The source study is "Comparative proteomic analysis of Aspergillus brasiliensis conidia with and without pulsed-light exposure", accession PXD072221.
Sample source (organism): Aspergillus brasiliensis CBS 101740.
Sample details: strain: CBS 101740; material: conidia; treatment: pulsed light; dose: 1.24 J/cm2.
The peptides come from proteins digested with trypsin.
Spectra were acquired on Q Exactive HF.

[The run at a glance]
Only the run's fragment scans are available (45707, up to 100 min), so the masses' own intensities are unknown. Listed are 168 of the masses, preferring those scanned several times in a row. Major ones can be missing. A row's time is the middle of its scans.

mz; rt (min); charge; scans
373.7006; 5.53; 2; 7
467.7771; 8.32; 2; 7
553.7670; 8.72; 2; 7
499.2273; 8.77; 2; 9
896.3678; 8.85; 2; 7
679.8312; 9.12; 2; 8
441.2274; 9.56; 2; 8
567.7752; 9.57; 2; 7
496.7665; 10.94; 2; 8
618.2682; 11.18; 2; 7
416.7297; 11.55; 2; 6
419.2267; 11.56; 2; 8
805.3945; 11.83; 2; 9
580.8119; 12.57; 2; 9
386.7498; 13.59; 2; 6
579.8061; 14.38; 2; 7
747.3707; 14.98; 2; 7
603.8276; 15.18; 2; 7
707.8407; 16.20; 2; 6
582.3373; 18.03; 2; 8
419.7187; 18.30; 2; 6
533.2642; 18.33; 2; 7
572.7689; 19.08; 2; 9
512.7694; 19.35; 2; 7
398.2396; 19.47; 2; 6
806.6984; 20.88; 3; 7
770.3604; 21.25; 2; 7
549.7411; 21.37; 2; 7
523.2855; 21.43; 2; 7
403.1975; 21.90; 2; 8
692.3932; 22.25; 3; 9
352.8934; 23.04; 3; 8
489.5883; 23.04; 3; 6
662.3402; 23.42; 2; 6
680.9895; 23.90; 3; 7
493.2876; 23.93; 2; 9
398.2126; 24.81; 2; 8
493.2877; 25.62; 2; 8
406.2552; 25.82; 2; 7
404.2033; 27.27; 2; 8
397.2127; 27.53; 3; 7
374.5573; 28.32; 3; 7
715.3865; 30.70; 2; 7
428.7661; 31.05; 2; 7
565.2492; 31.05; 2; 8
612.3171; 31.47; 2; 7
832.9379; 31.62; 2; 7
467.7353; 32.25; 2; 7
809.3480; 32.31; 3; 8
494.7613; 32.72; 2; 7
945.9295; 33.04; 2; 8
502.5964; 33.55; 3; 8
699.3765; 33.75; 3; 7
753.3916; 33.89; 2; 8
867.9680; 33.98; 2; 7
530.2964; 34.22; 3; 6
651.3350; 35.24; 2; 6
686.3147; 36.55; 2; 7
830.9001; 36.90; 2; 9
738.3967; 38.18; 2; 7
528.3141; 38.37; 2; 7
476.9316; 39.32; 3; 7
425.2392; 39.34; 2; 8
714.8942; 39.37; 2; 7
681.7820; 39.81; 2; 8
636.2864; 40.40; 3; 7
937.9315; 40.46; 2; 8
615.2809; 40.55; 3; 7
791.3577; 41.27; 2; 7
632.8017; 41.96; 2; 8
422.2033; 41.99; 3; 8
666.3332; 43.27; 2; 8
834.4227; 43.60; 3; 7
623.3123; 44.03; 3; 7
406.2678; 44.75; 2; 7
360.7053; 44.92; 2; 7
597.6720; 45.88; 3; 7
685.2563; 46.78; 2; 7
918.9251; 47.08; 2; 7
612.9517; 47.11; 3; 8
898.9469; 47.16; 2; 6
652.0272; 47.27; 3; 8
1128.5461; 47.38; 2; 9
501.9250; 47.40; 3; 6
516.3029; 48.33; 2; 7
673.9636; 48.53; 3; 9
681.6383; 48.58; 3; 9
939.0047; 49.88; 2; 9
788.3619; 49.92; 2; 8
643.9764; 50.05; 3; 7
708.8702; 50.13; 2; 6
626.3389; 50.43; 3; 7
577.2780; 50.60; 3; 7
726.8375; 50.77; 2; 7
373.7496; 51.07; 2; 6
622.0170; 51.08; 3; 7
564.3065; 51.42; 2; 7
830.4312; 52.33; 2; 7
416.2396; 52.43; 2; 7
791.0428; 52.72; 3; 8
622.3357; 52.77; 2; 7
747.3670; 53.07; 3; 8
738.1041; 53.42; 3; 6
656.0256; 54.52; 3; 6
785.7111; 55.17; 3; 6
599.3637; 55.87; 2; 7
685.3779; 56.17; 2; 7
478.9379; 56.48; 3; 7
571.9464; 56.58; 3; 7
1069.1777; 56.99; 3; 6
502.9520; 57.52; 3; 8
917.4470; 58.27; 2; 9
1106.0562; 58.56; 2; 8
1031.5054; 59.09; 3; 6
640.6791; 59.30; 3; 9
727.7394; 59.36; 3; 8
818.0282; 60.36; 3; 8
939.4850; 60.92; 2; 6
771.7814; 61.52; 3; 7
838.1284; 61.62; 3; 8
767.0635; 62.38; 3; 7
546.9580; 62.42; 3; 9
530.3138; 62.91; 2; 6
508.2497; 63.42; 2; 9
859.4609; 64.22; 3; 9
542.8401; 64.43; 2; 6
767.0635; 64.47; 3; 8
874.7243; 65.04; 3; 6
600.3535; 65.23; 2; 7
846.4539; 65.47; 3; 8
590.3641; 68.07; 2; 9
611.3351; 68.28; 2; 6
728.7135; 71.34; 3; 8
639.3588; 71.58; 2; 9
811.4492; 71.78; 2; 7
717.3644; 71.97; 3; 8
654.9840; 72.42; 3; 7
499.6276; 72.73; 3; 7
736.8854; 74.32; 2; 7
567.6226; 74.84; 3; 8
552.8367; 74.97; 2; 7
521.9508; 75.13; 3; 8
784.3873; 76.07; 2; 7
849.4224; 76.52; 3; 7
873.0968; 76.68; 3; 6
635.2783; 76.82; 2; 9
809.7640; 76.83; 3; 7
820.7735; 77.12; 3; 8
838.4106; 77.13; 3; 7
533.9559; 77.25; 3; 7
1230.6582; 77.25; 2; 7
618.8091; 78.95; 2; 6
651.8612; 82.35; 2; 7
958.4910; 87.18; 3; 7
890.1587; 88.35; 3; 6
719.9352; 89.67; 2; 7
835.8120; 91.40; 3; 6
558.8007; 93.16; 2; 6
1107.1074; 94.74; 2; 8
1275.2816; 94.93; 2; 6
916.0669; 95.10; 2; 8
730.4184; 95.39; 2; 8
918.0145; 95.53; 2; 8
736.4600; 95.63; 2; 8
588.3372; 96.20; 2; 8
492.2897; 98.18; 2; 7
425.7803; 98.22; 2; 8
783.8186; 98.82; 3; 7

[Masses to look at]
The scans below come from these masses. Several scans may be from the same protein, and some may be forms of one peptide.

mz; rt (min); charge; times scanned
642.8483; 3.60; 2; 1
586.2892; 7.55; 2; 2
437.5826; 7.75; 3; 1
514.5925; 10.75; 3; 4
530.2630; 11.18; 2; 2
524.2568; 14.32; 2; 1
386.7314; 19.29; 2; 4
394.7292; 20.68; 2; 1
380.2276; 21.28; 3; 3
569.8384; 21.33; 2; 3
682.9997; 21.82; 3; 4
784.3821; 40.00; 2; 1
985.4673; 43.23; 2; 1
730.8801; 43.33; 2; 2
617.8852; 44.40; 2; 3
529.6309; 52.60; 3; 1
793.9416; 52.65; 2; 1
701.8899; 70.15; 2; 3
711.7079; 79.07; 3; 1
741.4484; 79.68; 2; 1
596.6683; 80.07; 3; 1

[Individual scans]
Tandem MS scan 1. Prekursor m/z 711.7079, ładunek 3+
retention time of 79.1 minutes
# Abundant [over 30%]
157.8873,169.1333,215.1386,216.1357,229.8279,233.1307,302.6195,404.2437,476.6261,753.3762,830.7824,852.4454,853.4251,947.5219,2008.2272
Candidates, best first:
1) TNKFTQAFQTIVDAYGISK isolated at M+1 (confidence 0.60)
Peaks accounted for: {"216.1357": "y2-H2O", "404.2437": "y4", "753.3762": "y7", "852.4454": "y8", "947.5219": "y9-H2O"}

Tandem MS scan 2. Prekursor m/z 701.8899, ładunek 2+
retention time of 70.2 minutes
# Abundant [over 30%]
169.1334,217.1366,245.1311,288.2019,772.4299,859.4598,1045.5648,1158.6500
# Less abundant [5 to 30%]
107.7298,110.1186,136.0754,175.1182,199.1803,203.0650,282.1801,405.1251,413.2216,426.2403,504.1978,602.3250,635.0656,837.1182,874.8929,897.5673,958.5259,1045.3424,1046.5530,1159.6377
Candidates, best first:
1) IMISVSGIQADLR (confidence 0.99)
Peaks accounted for: {"175.1182": "y1", "217.1366": "a2", "245.1311": "b2", "288.2019": "y2", "602.3250": "y5", "772.4299": "y7", "859.4598": "y8", "958.5259": "y9", "1045.5648": "y10", "1158.6500": "y11"}

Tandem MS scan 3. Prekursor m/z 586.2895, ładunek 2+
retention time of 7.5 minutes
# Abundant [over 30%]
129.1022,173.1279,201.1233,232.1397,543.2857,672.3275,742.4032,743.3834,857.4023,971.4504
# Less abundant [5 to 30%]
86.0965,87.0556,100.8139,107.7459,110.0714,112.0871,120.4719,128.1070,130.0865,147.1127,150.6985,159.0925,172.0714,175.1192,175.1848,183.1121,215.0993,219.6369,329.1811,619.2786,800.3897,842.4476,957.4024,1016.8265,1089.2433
Candidates, best first:
1) VTNGGAEPVDGR (confidence 0.99)
Peaks accounted for: {"87.0556": "imm(N)", "112.0871": "imm(R-NH3)", "172.0714": "int NG", "173.1279": "a2", "175.1192": "y1", "183.1121": "b2-H2O", "201.1233": "b2", "232.1397": "y2", "543.2857": "y5", "672.3275": "y6", "800.3897": "y8", "857.4023": "y9", "971.4504": "y10"}

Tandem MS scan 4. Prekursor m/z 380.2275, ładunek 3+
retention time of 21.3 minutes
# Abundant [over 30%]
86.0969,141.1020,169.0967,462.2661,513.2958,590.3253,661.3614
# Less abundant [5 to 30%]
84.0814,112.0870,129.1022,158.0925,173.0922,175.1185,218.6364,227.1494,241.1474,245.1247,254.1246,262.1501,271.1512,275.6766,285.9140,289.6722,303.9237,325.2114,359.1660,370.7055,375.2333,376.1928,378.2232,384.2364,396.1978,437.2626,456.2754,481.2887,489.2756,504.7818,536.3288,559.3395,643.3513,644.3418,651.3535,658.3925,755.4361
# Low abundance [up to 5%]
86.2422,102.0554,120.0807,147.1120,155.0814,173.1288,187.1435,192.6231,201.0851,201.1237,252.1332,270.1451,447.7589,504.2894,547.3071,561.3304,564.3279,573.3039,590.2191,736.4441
Candidates, best first:
1) INRPPVSLSR (confidence 0.99)
Peaks accounted for: {"86.0969": "imm(L/I)", "112.0870": "imm(R-NH3)", "158.0925": "y1-NH3", "173.1288": "int SL-CO", "175.1185": "y1", "192.6231": "b3++", "201.1237": "int SL", "241.1474": "b4++", "245.1247": "y2-NH3", "262.1501": "y2", "271.1512": "int NR", "289.6722": "b5++", "375.2333": "y3", "378.2232": "y7++", "384.2364": "b3", "447.7589": "y8-NH3++", "456.2754": "y8++", "462.2661": "y4", "481.2887": "b4", "504.2894": "y9-H2O++", "504.7818": "y9-NH3++", "513.2958": "y9++", "561.3304": "y5", "658.3925": "y6", "755.4361": "y7"}

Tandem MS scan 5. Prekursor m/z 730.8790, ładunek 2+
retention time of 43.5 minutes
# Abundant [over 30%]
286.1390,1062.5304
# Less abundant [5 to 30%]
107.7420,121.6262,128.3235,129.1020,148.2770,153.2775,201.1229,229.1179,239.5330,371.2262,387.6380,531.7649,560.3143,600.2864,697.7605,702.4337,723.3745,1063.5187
Candidates, best first:
1) VEGIPNQYGLSGAR (confidence 0.90)
Peaks accounted for: {"201.1229": "a2", "229.1179": "b2", "286.1390": "b3", "531.7649": "y10++", "560.3143": "y6", "723.3745": "y7", "1062.5304": "y10"}

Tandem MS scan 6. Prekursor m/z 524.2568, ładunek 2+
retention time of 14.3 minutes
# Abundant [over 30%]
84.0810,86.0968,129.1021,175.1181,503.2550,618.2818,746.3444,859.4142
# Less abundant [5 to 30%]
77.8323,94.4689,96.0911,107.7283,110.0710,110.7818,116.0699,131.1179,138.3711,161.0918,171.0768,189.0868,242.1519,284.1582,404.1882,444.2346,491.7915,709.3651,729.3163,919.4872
Candidates, best first:
1) STLQDVNDR (confidence 0.99)
Peaks accounted for: {"86.0968": "imm(L/I)", "161.0918": "a2", "171.0768": "b2-H2O", "175.1181": "y1", "189.0868": "b2", "284.1582": "b3-H2O", "404.1882": "y3", "503.2550": "y4", "618.2818": "y5", "729.3163": "y6-NH3", "746.3444": "y6", "859.4142": "y7"}

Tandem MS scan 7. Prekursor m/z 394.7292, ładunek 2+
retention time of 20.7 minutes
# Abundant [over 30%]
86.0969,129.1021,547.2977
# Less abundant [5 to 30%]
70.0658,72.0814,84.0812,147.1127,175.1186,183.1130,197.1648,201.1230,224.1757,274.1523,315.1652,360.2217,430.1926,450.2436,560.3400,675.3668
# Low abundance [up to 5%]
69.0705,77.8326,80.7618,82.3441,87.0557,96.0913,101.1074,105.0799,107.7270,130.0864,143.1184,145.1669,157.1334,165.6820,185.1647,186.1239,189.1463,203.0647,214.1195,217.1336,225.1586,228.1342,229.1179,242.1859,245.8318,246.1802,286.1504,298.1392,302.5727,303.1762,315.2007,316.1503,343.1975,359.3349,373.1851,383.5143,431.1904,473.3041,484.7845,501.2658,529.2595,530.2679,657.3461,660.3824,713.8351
Candidates, best first:
1) IDSLNVK (confidence 0.99)
Peaks accounted for: {"72.0814": "imm(V)", "84.0812": "imm(K-NH3)", "86.0969": "imm(L/I)", "87.0557": "imm(N)", "101.1074": "imm(K)", "129.1021": "y1-H2O", "130.0864": "y1-NH3", "147.1127": "y1", "201.1230": "a2", "229.1179": "b2", "246.1802": "y2", "298.1392": "b3-H2O", "315.1652": "int SLN", "316.1503": "b3", "343.1975": "y3-NH3", "360.2217": "y3", "430.1926": "int DSLN", "473.3041": "y4", "560.3400": "y5", "675.3668": "y6"}

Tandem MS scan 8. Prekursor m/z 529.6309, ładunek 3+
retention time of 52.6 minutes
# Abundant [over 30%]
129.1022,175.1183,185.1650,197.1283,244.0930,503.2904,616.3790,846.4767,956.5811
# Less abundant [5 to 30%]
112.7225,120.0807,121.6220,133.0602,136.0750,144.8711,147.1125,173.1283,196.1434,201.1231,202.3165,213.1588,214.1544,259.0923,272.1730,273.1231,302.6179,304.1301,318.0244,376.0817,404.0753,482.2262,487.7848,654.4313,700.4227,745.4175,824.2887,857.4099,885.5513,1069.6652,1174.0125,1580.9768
Candidates, best first:
1) QLEELKTELSQLR (confidence 0.99)
Peaks accounted for: {"175.1183": "y1", "214.1544": "a2", "482.2262": "b4-H2O", "487.7848": "y8++", "503.2904": "y4", "616.3790": "y5", "745.4175": "y6", "846.4767": "y7"}

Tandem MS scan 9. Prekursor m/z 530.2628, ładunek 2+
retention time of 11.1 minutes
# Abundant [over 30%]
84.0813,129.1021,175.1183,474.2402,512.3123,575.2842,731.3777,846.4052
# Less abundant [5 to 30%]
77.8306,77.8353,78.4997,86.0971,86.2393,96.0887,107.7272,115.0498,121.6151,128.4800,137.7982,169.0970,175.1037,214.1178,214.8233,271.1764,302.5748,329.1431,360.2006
Candidates, best first:
1) GGVDGVTNGGAR (confidence 0.99)
Peaks accounted for: {"115.0498": "b2", "175.1183": "y1", "214.1178": "b3", "329.1431": "b4", "360.2006": "y4", "474.2402": "y5", "575.2842": "y6", "731.3777": "y8", "846.4052": "y9"}

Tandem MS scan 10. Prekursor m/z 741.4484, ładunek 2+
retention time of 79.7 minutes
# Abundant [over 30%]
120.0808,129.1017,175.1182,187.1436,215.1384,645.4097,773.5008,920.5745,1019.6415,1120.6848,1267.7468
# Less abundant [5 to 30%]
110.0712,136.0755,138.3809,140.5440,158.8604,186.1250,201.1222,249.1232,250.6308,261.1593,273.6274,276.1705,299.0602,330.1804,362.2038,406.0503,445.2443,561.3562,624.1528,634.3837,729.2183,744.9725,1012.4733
Candidates, best first:
1) TLFTVFKPLLFR (confidence 0.99)
Peaks accounted for: {"120.0808": "imm(F)", "175.1182": "y1", "187.1436": "a2", "201.1222": "int TV", "215.1384": "b2", "249.1232": "int FT", "261.1593": "int LF", "276.1705": "int FK", "362.2038": "b3", "445.2443": "b4-H2O", "634.3837": "y10++", "645.4097": "y5", "773.5008": "y6", "920.5745": "y7", "1019.6415": "y8", "1120.6848": "y9", "1267.7468": "y10"}

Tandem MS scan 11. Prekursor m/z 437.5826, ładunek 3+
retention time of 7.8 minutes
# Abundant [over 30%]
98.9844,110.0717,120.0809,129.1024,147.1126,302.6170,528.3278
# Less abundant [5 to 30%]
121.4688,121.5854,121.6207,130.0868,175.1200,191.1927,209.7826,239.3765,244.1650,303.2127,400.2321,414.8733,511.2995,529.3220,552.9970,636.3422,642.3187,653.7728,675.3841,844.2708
Candidates, best first:
1) KQEIHFPQRK (confidence 0.90)
Peaks accounted for: {"110.0717": "imm(H)", "120.0809": "b2-H2O++", "129.1024": "y1-H2O", "130.0868": "y1-NH3", "147.1126": "y1", "303.2127": "y2", "511.2995": "y4-NH3", "528.3278": "y4", "636.3422": "b5", "675.3841": "y5"}

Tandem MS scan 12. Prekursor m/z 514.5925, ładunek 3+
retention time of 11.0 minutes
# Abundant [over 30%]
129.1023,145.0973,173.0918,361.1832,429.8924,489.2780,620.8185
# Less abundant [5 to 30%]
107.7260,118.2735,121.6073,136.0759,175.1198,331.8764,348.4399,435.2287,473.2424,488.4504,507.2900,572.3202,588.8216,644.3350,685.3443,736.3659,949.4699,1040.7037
Candidates, best first:
1) ATEYKELAM(ox)KGER (confidence 0.99)
Peaks accounted for: {"136.0759": "imm(Y)", "145.0973": "a2", "173.0918": "b2", "175.1198": "y1", "361.1832": "y3", "489.2780": "y4", "588.8216": "y10-CH4SO++", "620.8185": "y10++", "685.3443": "y11++", "949.4699": "y8"}

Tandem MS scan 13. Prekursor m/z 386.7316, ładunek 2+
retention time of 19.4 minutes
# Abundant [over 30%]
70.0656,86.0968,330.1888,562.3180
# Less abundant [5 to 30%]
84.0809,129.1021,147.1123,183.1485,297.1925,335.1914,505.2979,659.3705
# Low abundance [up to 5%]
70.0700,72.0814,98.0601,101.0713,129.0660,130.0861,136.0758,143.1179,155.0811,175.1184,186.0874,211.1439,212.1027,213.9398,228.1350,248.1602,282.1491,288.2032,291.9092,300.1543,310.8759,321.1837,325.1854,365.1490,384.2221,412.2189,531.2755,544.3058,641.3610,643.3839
Candidates, best first:
1) LPGGISTK (confidence 0.99)
Peaks accounted for: {"70.0656": "imm(P)", "84.0809": "imm(K-NH3)", "86.0968": "imm(L/I)", "129.1021": "y1-H2O", "130.0861": "y1-NH3", "147.1123": "y1", "155.0811": "int PG", "183.1485": "a2", "211.1439": "b2", "212.1027": "int PGG", "228.1350": "int GGI", "248.1602": "y2", "297.1925": "a4", "321.1837": "y7-H2O++", "325.1854": "b4", "330.1888": "y7++", "335.1914": "y3", "412.2189": "int PGGIS", "505.2979": "y5", "544.3058": "y6-H2O", "562.3180": "y6", "641.3610": "y7-H2O", "659.3705": "y7"}

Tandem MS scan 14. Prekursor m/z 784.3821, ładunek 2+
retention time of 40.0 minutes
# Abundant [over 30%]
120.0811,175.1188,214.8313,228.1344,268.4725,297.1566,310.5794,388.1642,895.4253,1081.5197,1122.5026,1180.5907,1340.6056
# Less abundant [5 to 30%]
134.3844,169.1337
Candidates, best first:
1) VQC(cam)VSVNEGSFVSR (confidence 0.90)
Peaks accounted for: {"120.0811": "imm(F)", "175.1188": "y1", "228.1344": "b2", "388.1642": "b3", "895.4253": "y8", "1081.5197": "y10", "1180.5907": "y11", "1340.6056": "y12"}

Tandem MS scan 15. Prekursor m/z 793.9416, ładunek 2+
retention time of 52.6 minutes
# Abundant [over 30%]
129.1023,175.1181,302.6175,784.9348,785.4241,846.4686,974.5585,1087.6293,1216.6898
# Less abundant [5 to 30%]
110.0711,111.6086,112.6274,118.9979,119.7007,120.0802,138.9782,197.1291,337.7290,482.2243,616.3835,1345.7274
Same neutral mass as scan 8, at another charge and at about the same time. Shared peaks include scan 8's y1, y5 and y7.
Candidates, best first:
1) QLEELKTELSQLR (confidence 0.99)
Peaks accounted for: {"175.1181": "y1", "482.2243": "b4-H2O", "616.3835": "y5", "784.9348": "precursor-H2O++", "785.4241": "precursor-NH3++", "846.4686": "y7", "974.5585": "y8", "1087.6293": "y9", "1216.6898": "y10", "1345.7274": "y11"}

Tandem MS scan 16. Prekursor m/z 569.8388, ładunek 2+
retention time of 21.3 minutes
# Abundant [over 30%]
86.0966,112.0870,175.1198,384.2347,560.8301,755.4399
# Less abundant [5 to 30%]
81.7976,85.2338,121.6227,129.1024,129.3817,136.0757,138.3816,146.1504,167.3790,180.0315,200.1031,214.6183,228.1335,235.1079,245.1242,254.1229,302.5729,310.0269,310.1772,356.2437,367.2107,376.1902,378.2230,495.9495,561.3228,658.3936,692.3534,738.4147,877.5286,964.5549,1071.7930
The same neutral mass as scan 4, at another charge and at about the same time. The peaks in common include scan 4's b3, y1, y6, y7 and y7++.
Candidates, best first:
1) INRPPVSLSR (confidence 0.99)
Peaks accounted for: {"86.0966": "imm(L/I)", "112.0870": "imm(R-NH3)", "175.1198": "y1", "228.1335": "b2", "245.1242": "y2-NH3", "356.2437": "a3", "367.2107": "b3-NH3", "378.2230": "y7++", "384.2347": "b3", "560.8301": "precursor-H2O++", "561.3228": "precursor-NH3++", "658.3936": "y6", "738.4147": "y7-NH3", "755.4399": "y7", "877.5286": "b8", "964.5549": "b9"}

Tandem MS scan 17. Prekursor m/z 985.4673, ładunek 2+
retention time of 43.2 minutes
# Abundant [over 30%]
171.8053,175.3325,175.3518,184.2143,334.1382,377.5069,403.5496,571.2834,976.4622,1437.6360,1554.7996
Candidates, best first:
1) DAFAKGDAFAYEIHSEAK (confidence 0.60)
Peaks accounted for: {"334.1382": "b3", "571.2834": "y5", "976.4622": "y8", "1437.6360": "y13"}

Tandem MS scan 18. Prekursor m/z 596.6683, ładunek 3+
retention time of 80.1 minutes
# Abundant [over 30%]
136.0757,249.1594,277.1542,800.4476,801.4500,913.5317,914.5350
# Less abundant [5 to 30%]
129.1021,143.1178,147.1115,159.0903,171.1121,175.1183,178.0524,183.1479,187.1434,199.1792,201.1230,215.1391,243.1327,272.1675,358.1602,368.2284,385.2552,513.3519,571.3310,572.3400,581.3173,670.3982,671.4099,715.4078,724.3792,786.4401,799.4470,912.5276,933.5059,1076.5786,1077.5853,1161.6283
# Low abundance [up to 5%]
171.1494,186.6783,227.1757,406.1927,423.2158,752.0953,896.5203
Candidates, best first:
1) VATILEDLFASDIKPR (confidence 0.98)
Peaks accounted for: {"143.1178": "a2", "171.1121": "b2", "175.1183": "y1", "272.1675": "y2", "513.3519": "y4", "581.3173": "y10++", "715.4078": "y6", "724.3792": "b7-H2O", "786.4401": "y7", "800.4476": "y14-H2O++", "933.5059": "y8", "1161.6283": "y10"}

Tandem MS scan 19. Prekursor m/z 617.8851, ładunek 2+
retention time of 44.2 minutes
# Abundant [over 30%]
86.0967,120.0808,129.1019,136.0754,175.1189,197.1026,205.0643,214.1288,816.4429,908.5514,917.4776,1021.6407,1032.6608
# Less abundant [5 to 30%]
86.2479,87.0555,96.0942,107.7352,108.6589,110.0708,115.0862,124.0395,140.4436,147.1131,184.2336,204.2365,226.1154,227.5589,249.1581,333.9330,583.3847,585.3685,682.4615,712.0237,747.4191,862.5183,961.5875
Candidates, best first:
1) GRLPEVPIVVR (confidence 0.99)
Peaks accounted for: {"86.0967": "imm(L/I)", "175.1189": "y1", "197.1026": "b2-NH3", "214.1288": "b2", "583.3847": "y5", "682.4615": "y6", "862.5183": "b8", "908.5514": "y8", "961.5875": "b9", "1021.6407": "y9"}

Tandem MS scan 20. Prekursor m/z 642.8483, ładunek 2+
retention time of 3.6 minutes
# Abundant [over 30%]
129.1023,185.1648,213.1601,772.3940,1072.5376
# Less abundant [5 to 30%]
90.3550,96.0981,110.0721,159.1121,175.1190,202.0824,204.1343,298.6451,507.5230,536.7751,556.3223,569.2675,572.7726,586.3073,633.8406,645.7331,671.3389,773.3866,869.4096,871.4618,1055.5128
Candidates, best first:
1) IVSNVTDSHKGK (confidence 0.99)
Peaks accounted for: {"110.0721": "imm(H)", "129.1023": "y1-H2O", "185.1648": "a2", "202.0824": "int SN", "204.1343": "y2", "213.1601": "b2", "536.7751": "y10++", "556.3223": "y5", "586.3073": "y11++", "633.8406": "precursor-H2O++", "772.3940": "y7", "871.4618": "y8", "1055.5128": "y10-NH3", "1072.5376": "y10"}

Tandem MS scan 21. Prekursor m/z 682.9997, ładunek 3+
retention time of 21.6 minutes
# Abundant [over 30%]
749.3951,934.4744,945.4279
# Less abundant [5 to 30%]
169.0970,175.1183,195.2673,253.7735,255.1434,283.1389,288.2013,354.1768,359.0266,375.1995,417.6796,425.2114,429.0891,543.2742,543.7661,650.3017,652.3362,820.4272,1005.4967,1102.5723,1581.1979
Candidates, best first:
1) KAQEASSQDPANAPNIYSR (confidence 0.90)
Peaks accounted for: {"169.0970": "int PA", "175.1183": "y1", "283.1389": "int PAN", "354.1768": "int PANA", "375.1995": "y6++", "425.2114": "y3", "543.2742": "y10-NH3++", "652.3362": "y5", "749.3951": "y6", "820.4272": "y7", "934.4744": "y8", "945.4279": "b9", "1005.4967": "y9", "1102.5723": "y10"}

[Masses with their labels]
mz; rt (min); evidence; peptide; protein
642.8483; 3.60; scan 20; IVSNVTDSHKGK; Large ribosomal subunit protein uL15/eL18 domain-containing protein (A0A1L9U752)
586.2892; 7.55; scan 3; VTNGGAEPVDGR; Uncharacterized protein (A0A1L9USW0)
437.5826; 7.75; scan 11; KQEIHFPQRK; 60S ribosomal protein L35 (A0A1L9UQG0)
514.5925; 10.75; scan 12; ATEYKELAM(ox)KGER; Uncharacterized protein (A0A1L9USW0)
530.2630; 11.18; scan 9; GGVDGVTNGGAR; Uncharacterized protein (A0A1L9USW0)
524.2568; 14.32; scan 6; STLQDVNDR; V-type proton ATPase subunit a (A0A1L9UH64)
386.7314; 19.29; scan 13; LPGGISTK; Uncharacterized protein (A0A1L9USW0)
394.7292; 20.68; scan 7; IDSLNVK; Uncharacterized protein (A0A1L9USW0)
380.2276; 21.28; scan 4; INRPPVSLSR; Large ribosomal subunit protein uL15/eL18 domain-containing protein (A0A1L9U752)
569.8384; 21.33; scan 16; INRPPVSLSR; Large ribosomal subunit protein uL15/eL18 domain-containing protein (A0A1L9U752)
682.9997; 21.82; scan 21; KAQEASSQDPANAPNIYSR; Uncharacterized protein (A0A1L9USW0)
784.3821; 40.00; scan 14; VQC(cam)VSVNEGSFVSR; Metal-dependent protein hydrolase (A0A1L9URD7)
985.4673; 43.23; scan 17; DAFAKGDAFAYEIHSEAK (uncertain); Uncharacterized protein (A0A1L9USW0), if the peptide is right
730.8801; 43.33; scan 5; VEGIPNQYGLSGAR; sphingolipid C(9)-methyltransferase (A0A1L9U4Z8)
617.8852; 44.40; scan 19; GRLPEVPIVVR; ATP-dependent DNA helicase CHL1 (A0A1L9V387)
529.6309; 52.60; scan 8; QLEELKTELSQLR; 60S ribosomal protein L35 (A0A1L9UQG0)
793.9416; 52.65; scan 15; QLEELKTELSQLR; 60S ribosomal protein L35 (A0A1L9UQG0)
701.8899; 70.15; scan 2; IMISVSGIQADLR; Uncharacterized protein (A0A1L9USW0)
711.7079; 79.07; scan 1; TNKFTQAFQTIVDAYGISK isolated at M+1 (uncertain); V-type proton ATPase subunit a (A0A1L9UH64), if the peptide is right
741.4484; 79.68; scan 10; TLFTVFKPLLFR; Uncharacterized protein (A0A1L9USW0)
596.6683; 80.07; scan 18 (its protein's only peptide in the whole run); VATILEDLFASDIKPR; Nucleoporin Nup120/160-domain-containing protein (A0A1L9UQN2) (rests on one peptide)

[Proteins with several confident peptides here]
- Scans 2, 3, 7, 9, 10, 12, 13 and 21: 8 peptides of Uncharacterized protein (ASPBRDRAFT_119451, A0A1L9USW0). These scans cover residues 554-566, 623-629, 637-648, 682-700, 742-762, 796-807 and 834-845 of its 909 residues. Scan 17 may belong here too.
- Scans 4, 16 and 20: 2 peptides of Large ribosomal subunit protein uL15/eL18 domain-containing protein (ASPBRDRAFT_186957, A0A1L9U752). These scans cover residues 56-77 of its 190 residues.
- Scans 8, 11 and 15: 2 peptides of 60S ribosomal protein L35 (ASPBRDRAFT_29073, A0A1L9UQG0). These scans cover residues 21-33 and 130-139 of its 144 residues.